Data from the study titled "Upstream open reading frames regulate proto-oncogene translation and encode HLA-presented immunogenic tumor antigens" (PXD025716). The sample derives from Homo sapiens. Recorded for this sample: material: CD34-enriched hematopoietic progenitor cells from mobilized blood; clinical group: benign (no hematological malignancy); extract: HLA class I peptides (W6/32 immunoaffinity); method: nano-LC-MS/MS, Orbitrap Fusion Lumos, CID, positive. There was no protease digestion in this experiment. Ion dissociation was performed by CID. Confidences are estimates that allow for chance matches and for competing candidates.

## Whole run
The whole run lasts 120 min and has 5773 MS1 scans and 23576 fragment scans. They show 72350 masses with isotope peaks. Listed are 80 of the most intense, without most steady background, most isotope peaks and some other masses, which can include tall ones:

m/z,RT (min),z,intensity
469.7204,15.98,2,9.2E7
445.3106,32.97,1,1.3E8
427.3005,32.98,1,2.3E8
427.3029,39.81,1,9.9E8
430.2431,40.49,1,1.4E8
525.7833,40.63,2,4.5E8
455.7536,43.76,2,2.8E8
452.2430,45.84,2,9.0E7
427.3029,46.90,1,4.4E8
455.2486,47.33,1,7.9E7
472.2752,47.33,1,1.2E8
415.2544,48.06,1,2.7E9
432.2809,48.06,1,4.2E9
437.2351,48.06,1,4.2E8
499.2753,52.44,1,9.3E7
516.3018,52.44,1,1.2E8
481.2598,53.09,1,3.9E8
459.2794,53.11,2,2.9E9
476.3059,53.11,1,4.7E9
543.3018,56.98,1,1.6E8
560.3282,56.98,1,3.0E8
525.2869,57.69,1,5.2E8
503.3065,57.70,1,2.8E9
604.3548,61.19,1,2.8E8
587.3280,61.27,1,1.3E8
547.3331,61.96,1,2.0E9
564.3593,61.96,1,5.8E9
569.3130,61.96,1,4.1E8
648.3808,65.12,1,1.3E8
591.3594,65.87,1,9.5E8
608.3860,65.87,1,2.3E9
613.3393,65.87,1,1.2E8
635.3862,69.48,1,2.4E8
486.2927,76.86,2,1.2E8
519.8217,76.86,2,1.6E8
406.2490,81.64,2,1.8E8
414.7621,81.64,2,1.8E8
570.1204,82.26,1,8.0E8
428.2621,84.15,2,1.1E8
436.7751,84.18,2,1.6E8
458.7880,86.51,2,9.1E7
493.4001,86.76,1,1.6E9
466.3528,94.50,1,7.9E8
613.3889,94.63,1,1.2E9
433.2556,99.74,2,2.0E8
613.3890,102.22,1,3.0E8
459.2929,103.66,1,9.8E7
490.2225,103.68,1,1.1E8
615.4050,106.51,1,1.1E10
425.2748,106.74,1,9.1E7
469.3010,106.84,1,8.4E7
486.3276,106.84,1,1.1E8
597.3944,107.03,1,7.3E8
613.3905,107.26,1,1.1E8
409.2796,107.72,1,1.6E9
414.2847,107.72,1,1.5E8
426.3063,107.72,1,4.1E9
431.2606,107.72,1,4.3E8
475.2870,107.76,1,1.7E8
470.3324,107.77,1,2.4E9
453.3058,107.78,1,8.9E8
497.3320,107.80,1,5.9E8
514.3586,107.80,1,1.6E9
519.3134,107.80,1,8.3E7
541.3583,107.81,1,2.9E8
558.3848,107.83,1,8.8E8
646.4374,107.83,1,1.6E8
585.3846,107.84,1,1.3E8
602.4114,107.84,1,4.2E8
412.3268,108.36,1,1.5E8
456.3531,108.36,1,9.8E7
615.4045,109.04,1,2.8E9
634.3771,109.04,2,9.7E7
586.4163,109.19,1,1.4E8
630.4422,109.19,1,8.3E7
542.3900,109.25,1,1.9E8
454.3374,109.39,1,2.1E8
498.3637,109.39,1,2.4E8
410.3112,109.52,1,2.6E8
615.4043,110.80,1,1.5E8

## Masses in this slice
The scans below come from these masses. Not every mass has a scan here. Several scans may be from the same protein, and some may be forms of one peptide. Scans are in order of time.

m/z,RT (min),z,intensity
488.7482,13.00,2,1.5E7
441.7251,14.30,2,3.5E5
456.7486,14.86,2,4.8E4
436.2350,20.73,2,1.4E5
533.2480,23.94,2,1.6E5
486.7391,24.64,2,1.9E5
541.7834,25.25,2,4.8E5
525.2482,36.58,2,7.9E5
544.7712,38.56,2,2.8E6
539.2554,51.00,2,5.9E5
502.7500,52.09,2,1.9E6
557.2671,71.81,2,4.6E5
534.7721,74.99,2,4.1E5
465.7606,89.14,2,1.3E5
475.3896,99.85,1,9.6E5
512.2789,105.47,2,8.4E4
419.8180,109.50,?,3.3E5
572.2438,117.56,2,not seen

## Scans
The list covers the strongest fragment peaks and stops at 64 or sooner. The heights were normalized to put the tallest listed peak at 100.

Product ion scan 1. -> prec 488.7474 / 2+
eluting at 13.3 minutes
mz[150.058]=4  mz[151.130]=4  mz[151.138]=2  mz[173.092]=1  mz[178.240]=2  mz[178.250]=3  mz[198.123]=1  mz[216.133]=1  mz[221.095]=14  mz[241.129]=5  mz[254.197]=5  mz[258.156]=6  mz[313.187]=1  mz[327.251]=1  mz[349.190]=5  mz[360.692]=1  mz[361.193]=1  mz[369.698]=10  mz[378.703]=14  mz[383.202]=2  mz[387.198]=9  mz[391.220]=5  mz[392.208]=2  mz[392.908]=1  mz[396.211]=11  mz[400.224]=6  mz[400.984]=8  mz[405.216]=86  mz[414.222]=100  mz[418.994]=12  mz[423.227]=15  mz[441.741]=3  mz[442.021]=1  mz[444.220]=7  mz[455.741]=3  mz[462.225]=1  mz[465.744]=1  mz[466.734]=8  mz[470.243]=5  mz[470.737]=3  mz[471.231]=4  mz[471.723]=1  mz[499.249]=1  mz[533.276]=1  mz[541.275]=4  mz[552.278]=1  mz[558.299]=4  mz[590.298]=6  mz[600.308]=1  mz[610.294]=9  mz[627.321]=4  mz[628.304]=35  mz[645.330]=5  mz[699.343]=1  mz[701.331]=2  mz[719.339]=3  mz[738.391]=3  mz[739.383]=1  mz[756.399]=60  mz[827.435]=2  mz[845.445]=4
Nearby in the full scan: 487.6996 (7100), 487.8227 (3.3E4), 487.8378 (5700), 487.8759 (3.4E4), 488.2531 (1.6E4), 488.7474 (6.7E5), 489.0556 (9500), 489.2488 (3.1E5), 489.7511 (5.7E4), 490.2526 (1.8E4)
Peak assignments: b8^2 414.222, b8-H2O^2 405.216, b7 756.399, b6 628.304, y2 221.095, b7^2 378.703, b7-H2O^2 369.698, b6-H2O 610.294, a2 258.156, y3 349.190, y1 150.058, b7-H2O 738.391, b8 827.435, a6 600.308
Potential peptides:
- ERDGAVKAM - 90%

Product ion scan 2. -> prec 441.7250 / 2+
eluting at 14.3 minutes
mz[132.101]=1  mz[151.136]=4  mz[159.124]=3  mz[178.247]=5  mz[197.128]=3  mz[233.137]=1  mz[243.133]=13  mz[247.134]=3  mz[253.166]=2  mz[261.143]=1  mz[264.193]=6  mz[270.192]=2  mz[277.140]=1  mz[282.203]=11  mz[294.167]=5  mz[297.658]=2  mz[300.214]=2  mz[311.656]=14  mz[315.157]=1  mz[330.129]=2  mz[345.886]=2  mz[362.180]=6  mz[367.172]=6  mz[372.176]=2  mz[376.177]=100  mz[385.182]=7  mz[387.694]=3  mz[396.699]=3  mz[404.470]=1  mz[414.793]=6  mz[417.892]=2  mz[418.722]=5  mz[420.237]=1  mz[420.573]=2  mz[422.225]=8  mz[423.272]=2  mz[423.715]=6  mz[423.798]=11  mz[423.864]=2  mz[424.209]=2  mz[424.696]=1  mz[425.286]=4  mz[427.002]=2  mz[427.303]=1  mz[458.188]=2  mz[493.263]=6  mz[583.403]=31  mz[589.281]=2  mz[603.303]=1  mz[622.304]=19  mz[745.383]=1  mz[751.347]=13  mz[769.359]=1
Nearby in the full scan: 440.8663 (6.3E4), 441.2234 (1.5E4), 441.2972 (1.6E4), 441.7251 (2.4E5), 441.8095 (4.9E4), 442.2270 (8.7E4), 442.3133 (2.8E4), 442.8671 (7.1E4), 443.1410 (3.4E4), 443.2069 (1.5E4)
Peak assignments: b7^2 376.177, b6 622.304, b6^2 311.656, y2-H2O 243.133, b7 751.347, b4 422.225, b7-H2O^2 367.172, b5 493.263, b2 294.167, b5^2 247.134, internal AEE 330.129, y3-H2O 372.176, y6 589.281, b2-NH3 277.140, y2 261.143, y1 132.101, y7 745.383
Potential peptides:
- HRGAAEEL - 99%

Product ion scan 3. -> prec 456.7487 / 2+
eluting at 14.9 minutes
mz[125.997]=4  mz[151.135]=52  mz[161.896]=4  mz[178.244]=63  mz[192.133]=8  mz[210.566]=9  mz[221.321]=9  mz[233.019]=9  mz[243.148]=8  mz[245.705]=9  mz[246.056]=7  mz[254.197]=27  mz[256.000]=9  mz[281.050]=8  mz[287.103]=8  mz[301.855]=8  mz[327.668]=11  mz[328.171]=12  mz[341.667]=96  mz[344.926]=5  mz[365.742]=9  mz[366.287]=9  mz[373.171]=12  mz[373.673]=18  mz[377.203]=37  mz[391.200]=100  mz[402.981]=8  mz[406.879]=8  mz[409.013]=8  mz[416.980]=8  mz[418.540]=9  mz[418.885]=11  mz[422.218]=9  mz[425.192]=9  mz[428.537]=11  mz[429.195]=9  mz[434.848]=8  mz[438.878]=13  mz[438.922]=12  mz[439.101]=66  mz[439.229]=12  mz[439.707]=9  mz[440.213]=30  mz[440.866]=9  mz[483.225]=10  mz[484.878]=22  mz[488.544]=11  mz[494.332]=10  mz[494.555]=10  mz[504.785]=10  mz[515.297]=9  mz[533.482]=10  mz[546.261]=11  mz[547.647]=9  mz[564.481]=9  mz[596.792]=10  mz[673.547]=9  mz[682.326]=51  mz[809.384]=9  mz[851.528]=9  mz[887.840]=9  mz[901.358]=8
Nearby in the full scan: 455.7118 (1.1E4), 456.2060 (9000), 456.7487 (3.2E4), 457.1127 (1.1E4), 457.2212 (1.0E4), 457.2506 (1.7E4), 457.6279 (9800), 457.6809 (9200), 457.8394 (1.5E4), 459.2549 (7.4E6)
Peak assignments: no ion series assigned
Potential peptides: unknown

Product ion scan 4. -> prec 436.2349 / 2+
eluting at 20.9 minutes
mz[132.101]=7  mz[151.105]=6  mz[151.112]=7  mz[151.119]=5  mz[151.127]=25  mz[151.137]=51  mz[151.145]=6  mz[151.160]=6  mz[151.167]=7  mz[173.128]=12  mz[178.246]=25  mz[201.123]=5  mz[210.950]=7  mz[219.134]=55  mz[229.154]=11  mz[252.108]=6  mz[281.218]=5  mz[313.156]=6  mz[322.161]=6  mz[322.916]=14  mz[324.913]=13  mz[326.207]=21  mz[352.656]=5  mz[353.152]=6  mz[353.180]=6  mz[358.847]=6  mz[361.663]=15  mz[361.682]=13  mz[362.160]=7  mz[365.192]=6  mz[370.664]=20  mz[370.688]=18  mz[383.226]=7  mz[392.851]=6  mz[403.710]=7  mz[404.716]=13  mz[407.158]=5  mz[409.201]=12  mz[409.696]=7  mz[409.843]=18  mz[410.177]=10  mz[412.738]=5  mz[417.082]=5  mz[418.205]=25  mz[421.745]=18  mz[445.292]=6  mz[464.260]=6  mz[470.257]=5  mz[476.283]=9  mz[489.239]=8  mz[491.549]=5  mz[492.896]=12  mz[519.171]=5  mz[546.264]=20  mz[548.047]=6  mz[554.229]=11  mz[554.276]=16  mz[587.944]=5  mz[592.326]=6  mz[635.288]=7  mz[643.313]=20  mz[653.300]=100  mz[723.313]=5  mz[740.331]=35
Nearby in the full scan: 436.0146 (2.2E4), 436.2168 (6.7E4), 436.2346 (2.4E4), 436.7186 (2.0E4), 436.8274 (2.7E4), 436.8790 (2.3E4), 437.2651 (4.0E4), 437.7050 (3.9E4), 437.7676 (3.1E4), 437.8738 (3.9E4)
Peak assignments: y3 326.207, b7 643.313, b6 546.264, b8^2 370.688, b8-H2O^2 361.682, y2 229.154, b5 489.239, y1 132.101, y4 383.226, b7-H2O^2 313.156, b7^2 322.161, y5 470.257
Potential peptides:
- SRGTSGPPL - 95%

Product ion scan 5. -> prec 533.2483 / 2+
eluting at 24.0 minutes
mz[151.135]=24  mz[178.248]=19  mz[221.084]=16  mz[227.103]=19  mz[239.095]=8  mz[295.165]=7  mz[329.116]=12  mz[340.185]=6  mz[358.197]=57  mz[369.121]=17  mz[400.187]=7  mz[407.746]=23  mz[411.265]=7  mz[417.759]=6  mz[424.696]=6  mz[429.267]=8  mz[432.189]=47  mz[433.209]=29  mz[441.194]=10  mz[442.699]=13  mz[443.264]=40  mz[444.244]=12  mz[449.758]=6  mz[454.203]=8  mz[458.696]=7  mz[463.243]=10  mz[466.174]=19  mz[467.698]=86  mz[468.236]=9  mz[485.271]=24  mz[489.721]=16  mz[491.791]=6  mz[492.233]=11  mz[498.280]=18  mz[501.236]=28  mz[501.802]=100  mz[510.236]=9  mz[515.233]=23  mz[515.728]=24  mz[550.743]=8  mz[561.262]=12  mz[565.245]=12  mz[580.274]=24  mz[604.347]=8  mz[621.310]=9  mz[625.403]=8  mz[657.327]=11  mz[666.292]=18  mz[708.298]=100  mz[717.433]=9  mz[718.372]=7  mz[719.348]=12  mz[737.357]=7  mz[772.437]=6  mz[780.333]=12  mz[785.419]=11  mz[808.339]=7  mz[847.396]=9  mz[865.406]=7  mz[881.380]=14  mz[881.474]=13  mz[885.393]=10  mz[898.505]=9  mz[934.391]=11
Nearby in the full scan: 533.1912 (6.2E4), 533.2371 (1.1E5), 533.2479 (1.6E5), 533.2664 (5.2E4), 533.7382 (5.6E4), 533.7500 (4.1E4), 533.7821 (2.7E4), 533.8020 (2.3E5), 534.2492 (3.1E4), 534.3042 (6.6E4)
Peak assignments: b6 708.298, b8^2 467.698, y3 358.197, b5 561.262, b8 934.391, b8-H2O^2 458.696, y7 808.339, y3-H2O 340.185
Potential peptides:
- TRSSEM[Oxidation]PEL - 95%
Probable second peptide in the scan: SPTNTVHM[Oxidation]Y/2 at m/z 533.24, with y2 329.116, y3 466.174, y4 565.245, y5 666.292, b7 737.357, y6 780.333, y7 881.380

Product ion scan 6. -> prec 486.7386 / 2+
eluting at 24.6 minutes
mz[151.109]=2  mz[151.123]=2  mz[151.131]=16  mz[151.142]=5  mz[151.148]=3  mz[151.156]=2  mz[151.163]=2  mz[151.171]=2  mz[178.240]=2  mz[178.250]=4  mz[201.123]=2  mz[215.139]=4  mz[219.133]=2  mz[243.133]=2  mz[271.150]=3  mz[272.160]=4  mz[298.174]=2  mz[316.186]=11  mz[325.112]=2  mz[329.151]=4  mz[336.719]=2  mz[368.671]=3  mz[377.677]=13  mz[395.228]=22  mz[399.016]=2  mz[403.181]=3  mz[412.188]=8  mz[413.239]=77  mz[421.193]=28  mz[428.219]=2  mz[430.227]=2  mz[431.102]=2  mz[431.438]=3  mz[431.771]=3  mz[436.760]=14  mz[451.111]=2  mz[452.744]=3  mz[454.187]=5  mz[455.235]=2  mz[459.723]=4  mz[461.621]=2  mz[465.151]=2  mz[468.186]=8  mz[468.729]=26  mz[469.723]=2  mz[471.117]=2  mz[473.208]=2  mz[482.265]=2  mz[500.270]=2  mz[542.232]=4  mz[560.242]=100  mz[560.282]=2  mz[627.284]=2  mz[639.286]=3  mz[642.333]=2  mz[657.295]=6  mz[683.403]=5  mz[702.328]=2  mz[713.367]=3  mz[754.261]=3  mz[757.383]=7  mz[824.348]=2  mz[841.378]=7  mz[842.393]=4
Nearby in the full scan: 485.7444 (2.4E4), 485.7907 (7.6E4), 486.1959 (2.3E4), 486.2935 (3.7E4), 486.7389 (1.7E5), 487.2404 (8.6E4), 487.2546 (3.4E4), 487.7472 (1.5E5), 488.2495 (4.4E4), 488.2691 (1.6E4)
Peak assignments: b5 560.242, y4 413.239, b8^2 421.193, y4-H2O 395.228, b7^2 377.677, y3 316.186, b8-H2O^2 412.188, b8 841.378, b6 657.295, b5-H2O 542.232, b6^2 329.151, b7-H2O^2 368.671, b6-H2O 639.286, b2 271.150, y3-H2O 298.174, y7 702.328, y2 219.133, b4 473.208, y5 500.270, b8-NH3 824.348, y2-H2O 201.123
Potential peptides:
- NRDSSPPSL - 99%

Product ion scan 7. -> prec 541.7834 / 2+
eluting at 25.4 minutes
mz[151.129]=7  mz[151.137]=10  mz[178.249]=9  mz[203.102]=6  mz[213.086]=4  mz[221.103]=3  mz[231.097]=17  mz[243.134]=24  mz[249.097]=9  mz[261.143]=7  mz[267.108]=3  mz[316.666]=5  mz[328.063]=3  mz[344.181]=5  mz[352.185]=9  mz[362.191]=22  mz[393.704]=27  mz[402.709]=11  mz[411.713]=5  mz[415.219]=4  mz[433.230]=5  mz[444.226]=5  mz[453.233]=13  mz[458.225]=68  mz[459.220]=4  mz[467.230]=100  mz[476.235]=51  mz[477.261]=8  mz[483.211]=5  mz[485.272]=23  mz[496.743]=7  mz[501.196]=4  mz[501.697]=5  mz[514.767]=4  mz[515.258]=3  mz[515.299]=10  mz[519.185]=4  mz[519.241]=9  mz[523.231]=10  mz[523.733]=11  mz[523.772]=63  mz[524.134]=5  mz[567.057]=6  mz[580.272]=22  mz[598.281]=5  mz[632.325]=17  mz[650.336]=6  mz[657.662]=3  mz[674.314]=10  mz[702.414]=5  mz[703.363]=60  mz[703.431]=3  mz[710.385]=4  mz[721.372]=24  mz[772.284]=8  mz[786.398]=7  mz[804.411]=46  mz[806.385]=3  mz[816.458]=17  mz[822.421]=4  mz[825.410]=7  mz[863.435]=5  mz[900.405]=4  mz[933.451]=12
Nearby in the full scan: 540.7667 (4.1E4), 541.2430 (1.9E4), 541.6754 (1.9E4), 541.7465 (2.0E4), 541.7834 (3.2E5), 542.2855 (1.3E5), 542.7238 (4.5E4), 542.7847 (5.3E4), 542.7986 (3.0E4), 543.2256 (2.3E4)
Peak assignments: b8-H2O^2 467.230, b6-H2O 703.363, b8^2 476.235, b7-H2O 804.411, y2-H2O 243.134, b6 721.372, y3 362.191, y7 816.458, internal TE 231.097, b5-H2O 632.325, b8-H2O 933.451, b7-H2O^2 402.709, b2-H2O 249.097, b4-H2O 519.241, b6-H2O^2 352.185, y8^2 477.261, y2 261.143, b5 650.336, internal TE-CO 203.102, y4 433.230, y6 702.414, b7^2 411.713, y3-H2O 344.181, b5-H2O^2 316.666, b7 822.421, internal TE-H2O 213.086, y4-H2O 415.219, b2 267.108
Potential peptides:
- EHNRLATEL - 90%
- EHNRIATEL - 5%
The I/L forms fit the peaks equally well.

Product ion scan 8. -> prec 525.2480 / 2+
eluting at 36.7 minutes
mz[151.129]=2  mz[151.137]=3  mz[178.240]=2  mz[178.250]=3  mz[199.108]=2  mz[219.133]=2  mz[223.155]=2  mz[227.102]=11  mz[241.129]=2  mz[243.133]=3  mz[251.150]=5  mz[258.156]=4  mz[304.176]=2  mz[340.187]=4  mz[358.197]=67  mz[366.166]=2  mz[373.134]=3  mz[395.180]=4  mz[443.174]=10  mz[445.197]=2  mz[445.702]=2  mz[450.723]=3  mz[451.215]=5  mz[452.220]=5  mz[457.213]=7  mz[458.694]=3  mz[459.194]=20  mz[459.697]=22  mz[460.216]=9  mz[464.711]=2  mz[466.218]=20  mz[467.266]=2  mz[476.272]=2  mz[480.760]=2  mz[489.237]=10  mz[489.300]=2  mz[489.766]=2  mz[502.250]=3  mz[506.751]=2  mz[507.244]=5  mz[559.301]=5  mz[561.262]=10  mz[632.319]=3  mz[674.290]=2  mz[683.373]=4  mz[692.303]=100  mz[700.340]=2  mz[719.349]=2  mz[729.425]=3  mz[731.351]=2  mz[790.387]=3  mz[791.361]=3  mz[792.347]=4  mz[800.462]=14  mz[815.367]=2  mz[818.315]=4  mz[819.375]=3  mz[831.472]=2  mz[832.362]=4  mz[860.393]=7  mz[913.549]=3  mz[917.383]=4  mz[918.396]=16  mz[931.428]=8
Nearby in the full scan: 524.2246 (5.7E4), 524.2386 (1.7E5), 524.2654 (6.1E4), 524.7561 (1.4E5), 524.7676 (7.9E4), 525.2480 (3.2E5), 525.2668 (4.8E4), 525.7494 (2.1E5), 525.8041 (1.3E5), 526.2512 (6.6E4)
Against scan 5, this peptide measures about 16.00 Da lighter. Shared peaks include scan 5's b5 and y3. Shifted by that mass: scan 5's b6 to 692.303, b8 to 918.396, y7 to 792.347.
Peak assignments: b6 692.303, y3 358.197, b8 918.396, internal PE 227.102, y4 489.237, b5 561.262, internal RSSE 460.216, b7^2 395.180, y7 792.347, b2 258.156, y3-H2O 340.187, y2-H2O 243.133, internal PE-CO 199.108, b6-H2O 674.290, b2-NH3 241.129
Potential peptides:
- TRSSEMPEL - 99%

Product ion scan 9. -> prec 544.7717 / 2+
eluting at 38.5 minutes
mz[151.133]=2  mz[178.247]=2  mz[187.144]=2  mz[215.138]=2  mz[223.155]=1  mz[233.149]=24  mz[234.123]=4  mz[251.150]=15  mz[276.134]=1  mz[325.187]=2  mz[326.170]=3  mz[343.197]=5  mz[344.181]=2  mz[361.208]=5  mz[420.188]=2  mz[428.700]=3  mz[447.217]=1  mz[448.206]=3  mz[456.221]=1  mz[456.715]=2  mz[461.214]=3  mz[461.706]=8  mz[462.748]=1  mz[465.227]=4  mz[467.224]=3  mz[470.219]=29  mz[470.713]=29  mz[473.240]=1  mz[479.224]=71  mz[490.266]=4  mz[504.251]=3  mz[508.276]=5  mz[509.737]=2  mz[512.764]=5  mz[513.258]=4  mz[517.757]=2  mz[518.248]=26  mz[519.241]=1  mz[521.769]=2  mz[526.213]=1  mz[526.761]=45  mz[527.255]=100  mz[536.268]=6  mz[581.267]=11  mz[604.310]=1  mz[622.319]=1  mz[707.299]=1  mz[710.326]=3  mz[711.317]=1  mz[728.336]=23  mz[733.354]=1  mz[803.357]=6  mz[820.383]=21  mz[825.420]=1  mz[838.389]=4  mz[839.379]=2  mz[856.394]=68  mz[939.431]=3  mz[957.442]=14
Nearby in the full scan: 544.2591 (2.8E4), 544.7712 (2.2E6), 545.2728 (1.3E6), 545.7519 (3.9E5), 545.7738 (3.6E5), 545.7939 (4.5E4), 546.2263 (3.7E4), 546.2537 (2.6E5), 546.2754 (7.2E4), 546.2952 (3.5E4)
Peak assignments: b8^2 479.224, b7 856.394, b8-NH3^2 470.713, b8-H2O^2 470.219, y2 233.149, b6 728.336, y7-H2O 820.383, b2 251.150, b8 957.442, b5 581.267, y3 361.208, y3-H2O 343.197, y4 508.276, y4-H2O 490.266, y7 838.389, b8-H2O 939.431, b4 467.224, b7^2 428.700, b6-H2O 710.326, y2-H2O 215.138, y3-NH3 344.181, b7-NH3^2 420.188, y5-H2O 604.310, y6-H2O 733.354, y5 622.319, a2 223.155, internal FQ 276.134
Potential peptides:
- IHSENFQTL - 99%

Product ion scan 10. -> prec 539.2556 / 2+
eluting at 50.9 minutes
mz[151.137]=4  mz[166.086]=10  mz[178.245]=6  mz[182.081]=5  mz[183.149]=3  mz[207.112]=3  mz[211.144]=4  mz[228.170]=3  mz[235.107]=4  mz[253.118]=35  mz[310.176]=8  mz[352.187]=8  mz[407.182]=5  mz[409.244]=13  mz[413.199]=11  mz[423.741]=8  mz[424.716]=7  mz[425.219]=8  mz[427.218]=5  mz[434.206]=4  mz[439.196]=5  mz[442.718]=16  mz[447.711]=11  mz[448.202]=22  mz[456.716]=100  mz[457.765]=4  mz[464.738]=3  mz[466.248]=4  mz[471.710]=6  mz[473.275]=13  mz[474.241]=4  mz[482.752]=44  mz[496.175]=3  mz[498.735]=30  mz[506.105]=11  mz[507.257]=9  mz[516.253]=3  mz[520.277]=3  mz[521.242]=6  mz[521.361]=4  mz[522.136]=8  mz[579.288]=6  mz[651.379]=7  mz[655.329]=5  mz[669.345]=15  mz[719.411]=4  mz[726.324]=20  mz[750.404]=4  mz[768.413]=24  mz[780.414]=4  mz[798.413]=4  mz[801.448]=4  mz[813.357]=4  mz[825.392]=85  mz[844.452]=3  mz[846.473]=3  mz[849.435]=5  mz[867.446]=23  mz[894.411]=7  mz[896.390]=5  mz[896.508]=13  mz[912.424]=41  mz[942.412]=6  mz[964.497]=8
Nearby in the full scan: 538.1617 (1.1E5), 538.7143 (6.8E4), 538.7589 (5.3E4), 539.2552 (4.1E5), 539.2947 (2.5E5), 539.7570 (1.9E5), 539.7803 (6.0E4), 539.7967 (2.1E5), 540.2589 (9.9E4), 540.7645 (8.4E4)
Peak assignments: b8^2 456.716, b7 825.392, b8 912.424, y2 253.118, b6 726.324, b7^2 413.199, b8-H2O^2 447.711, y1 166.086, p-CH4SO^2 507.257, y3 352.187, b8-H2O 894.411, b5 579.288, y2-H2O 235.107
Potential peptides:
- NVHDIM[Oxidation]VSF - 99%
Probable second peptide in the scan: LPSEIEVKY/2 at m/z 539.29, with y1 182.081, b2 211.144, y2 310.176, y3 409.244, b4 427.218, b6 669.345, b7 768.413, y6 780.414, y7 867.446, b8 896.508, y8 964.497

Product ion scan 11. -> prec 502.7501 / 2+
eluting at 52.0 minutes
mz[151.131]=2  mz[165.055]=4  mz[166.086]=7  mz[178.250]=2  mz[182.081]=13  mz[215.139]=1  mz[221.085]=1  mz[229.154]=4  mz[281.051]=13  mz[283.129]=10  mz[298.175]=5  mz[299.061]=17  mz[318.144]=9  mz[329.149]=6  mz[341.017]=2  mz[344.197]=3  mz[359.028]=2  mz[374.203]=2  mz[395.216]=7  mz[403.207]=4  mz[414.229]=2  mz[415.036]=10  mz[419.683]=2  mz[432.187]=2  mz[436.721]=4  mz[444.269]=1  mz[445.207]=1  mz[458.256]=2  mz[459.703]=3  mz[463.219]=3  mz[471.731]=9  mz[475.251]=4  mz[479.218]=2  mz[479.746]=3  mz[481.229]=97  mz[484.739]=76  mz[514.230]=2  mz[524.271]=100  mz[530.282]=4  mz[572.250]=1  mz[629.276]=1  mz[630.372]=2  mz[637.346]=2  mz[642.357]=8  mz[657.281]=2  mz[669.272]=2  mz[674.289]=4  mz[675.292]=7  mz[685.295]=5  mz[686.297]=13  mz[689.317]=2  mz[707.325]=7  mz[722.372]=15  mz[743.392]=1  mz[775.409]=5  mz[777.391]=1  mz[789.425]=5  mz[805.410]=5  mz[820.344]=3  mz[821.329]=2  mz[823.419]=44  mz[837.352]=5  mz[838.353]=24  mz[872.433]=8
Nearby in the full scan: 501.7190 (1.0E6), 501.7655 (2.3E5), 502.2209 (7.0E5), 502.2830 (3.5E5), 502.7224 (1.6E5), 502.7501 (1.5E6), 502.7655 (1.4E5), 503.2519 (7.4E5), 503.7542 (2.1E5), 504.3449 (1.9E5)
Peak assignments: b5 524.271, y4 481.229, b8 823.419, b7 722.372, y1 182.081, y2 283.129, y6 707.325, b8-H2O 805.410, b3 298.175, y4-H2O 463.219, y6-H2O 689.317
Potential peptides:
- SPLPEPTTY - 99%
Probable second peptide in the scan: GPYGGGGQYF/2 at m/z 501.72, with y1 166.086, b3 318.144, y2 329.149, b5 432.187, y4 514.230, b8 674.289, y7 685.295, b9 837.352

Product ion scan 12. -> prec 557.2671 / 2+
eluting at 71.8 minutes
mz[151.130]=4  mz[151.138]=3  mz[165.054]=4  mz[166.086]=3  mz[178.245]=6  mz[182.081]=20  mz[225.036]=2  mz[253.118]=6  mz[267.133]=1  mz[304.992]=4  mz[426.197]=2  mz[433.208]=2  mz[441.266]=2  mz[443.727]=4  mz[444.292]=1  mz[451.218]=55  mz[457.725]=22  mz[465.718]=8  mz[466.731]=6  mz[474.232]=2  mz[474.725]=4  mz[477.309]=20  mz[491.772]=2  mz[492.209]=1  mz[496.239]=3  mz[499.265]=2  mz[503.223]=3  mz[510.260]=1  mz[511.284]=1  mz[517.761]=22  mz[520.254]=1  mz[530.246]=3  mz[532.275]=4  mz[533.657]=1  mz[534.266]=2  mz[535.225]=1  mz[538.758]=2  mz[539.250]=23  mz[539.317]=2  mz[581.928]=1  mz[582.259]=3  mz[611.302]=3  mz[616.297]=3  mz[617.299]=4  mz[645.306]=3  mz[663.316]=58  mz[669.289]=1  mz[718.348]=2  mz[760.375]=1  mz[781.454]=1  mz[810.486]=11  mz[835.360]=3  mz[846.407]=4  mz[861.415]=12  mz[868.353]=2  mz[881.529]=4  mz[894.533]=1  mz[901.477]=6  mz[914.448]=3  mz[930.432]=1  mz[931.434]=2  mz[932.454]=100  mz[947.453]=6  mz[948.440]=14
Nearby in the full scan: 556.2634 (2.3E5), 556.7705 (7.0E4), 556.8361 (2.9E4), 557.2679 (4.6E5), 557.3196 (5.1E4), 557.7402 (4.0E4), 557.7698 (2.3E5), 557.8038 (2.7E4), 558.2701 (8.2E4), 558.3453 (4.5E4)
Peak assignments: b9 932.454, b6 663.316, y4 451.218, y1 182.081, b8 861.415, y2 253.118, b5 532.275, b6-H2O 645.306, y5 582.259, b9-H2O 914.448, y4-H2O 433.208, y6 669.289, b7 760.375
Potential peptides:
- LPFSSMPTAY - 98%
Probable second peptide in the scan: NPFGSTSGSLF/2 at m/z 557.26, with y1 166.086, b5 503.223, y6 611.302, b9 835.360, b10 948.440

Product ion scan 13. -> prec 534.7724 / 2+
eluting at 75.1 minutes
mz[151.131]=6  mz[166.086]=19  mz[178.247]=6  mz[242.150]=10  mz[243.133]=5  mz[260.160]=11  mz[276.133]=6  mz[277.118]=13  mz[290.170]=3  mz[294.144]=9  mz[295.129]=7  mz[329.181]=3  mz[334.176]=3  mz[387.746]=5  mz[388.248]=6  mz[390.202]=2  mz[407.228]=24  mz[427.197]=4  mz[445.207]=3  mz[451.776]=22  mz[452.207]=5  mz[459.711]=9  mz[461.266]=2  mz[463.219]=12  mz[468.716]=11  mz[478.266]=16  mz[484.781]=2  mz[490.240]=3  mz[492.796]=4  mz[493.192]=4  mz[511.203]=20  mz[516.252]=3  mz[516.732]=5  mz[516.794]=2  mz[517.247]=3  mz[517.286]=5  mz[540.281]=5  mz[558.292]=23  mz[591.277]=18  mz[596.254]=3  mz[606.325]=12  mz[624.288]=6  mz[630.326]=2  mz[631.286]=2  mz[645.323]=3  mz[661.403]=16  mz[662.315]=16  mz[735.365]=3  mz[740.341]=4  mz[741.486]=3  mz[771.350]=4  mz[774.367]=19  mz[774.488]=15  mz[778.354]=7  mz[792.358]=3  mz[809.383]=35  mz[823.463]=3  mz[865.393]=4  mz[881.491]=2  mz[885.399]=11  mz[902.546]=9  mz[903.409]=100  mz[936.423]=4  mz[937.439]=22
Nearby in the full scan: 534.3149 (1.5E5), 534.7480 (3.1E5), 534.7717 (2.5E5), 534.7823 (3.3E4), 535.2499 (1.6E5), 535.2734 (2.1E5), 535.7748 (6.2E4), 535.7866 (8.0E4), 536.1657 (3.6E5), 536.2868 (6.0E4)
Peak assignments: b7 809.383, y3 407.228, b8 937.439, b5 591.277, y4 478.266, b6 662.315, y5 606.325, b4 463.219, y2 260.160, y2-H2O 242.150, y2-NH3 243.133, y6 735.365, b4-H2O 445.207, b3 334.176, b7-NH3 792.358, y3-NH3 390.202
Potential peptides:
- GLYEQAFQL - 99%
Probable second peptide in the scan: EPAFLSEEF/2 at m/z 534.75, with y1 166.086, y2 295.129, y4 511.203, b5 558.292, y5 624.288, b6 645.323, b7 774.367, b8 903.409

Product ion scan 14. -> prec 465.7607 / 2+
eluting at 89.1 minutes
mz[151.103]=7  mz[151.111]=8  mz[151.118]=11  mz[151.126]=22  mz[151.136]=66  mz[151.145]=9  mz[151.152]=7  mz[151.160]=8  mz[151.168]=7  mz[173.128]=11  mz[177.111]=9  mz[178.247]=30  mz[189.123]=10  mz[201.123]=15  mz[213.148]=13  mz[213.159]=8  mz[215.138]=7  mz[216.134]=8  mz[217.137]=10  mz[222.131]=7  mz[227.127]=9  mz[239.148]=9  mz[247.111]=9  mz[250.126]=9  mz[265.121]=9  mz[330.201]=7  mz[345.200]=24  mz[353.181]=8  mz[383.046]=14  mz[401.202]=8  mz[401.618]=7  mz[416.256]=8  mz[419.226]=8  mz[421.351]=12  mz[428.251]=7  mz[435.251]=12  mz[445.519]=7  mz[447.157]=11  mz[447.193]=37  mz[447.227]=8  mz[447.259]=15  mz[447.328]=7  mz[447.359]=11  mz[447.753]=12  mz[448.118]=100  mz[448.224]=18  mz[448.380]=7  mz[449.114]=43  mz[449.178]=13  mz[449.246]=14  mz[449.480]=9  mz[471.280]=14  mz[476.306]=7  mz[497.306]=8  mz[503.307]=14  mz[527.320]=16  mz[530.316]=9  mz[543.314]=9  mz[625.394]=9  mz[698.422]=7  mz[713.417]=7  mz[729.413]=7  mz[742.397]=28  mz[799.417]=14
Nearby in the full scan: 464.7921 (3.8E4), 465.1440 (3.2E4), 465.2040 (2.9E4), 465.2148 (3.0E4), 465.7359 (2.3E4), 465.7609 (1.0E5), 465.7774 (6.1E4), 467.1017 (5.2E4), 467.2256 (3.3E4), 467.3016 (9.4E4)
Peak assignments: b7 742.397, b2 201.123, b8 799.417, a2 173.128, y2 189.123, y5 530.316, b4 401.202
Potential peptides:
- SLAEDLLGL - 85%
- anything else - 15%

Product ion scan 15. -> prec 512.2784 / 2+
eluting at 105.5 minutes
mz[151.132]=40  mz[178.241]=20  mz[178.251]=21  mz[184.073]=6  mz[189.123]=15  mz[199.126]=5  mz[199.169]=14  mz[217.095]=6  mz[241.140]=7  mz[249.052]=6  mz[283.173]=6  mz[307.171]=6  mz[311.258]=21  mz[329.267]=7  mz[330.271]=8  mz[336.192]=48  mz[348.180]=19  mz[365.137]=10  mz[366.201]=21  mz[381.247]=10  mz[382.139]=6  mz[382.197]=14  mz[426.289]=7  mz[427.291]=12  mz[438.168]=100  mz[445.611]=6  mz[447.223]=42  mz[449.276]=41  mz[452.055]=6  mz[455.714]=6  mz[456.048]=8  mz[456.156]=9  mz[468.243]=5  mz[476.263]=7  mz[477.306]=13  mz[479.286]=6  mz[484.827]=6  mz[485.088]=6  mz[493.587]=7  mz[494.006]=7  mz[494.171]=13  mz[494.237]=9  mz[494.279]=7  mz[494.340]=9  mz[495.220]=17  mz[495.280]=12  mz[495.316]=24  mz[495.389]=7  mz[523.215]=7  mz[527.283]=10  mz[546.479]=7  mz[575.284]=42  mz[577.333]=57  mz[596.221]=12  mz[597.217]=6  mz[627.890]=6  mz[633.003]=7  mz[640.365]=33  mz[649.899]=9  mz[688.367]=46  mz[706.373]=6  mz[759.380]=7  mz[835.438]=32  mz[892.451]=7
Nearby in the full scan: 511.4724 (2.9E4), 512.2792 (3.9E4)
Peak assignments: y5 577.333, y3 336.192, b6 688.367, b4 447.223, b5 575.284, y4 449.276, b7 835.438, y2 189.123, b8 892.451, y6 706.373
Potential peptides:
- GIFEQIFGL - 98%

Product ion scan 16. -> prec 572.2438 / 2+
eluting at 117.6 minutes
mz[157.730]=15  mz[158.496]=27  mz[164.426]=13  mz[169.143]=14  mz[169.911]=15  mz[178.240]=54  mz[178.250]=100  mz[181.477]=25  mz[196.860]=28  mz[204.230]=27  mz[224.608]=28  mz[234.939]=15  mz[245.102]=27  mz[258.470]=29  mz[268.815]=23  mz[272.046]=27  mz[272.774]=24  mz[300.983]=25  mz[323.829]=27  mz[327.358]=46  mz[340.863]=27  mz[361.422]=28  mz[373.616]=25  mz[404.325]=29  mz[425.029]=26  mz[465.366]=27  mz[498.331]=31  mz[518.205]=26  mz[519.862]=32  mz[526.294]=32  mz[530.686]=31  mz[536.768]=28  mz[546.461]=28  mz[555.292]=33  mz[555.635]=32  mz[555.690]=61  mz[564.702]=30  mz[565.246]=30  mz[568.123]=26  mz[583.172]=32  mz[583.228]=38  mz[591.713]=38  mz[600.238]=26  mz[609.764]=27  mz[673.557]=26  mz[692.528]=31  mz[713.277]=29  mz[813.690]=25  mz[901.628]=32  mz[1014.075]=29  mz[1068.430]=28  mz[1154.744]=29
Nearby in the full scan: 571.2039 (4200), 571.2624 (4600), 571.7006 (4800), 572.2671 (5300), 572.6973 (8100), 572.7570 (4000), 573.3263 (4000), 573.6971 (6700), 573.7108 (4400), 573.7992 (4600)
Peak assignments: no ion series assigned
Potential peptides: no confident match

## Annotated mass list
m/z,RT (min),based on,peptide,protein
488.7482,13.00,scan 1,ERDGAVKAM,SYNCRIP
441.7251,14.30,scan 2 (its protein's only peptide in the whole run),HRGAAEEL,FAM117A (rests on one peptide)
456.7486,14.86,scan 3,unknown,-
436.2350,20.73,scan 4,SRGTSGPPL,SPN
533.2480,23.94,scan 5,TRSSEM[Oxidation]PEL,MPO
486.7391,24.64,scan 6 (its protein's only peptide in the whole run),NRDSSPPSL,FAM234B (rests on one peptide)
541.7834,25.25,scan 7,EHNRLATEL,MPO (or a close relative)
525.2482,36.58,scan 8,TRSSEMPEL,MPO
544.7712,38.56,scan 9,IHSENFQTL,SYNCRIP
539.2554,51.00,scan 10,NVHDIM[Oxidation]VSF,SHQ1
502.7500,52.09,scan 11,SPLPEPTTY,SPN
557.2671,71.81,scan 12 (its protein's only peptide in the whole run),LPFSSMPTAY,MEF2D (rests on one peptide)
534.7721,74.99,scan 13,GLYEQAFQL,TRADD
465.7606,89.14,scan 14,SLAEDLLGL,TRADD
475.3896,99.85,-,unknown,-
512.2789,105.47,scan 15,GIFEQIFGL,C3orf38
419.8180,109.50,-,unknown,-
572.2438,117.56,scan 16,unknown,-

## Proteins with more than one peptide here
- Scans 1 and 9: 2 peptides of Heterogeneous nuclear ribonucleoprotein Q (SYNCRIP, O60506). These scans cover residues 22-30 and 380-388 of its 623 residues.
- Scans 4 and 11: 2 peptides of Leukosialin (SPN, P16150). These scans cover residues 87-95 and 161-169 of its 400 residues.
- Scans 5, 7 and 8: 2 peptides of Myeloperoxidase (MPO, P05164). These scans cover residues 404-412 and 422-430 of its 745 residues. 1 of the peptides could also come from a close relative.
- Scans 13 and 14: 2 peptides of Tumor necrosis factor receptor type 1-associated DEATH domain protein (TRADD, Q15628). These scans cover residues 260-268 and 296-304 of its 312 residues.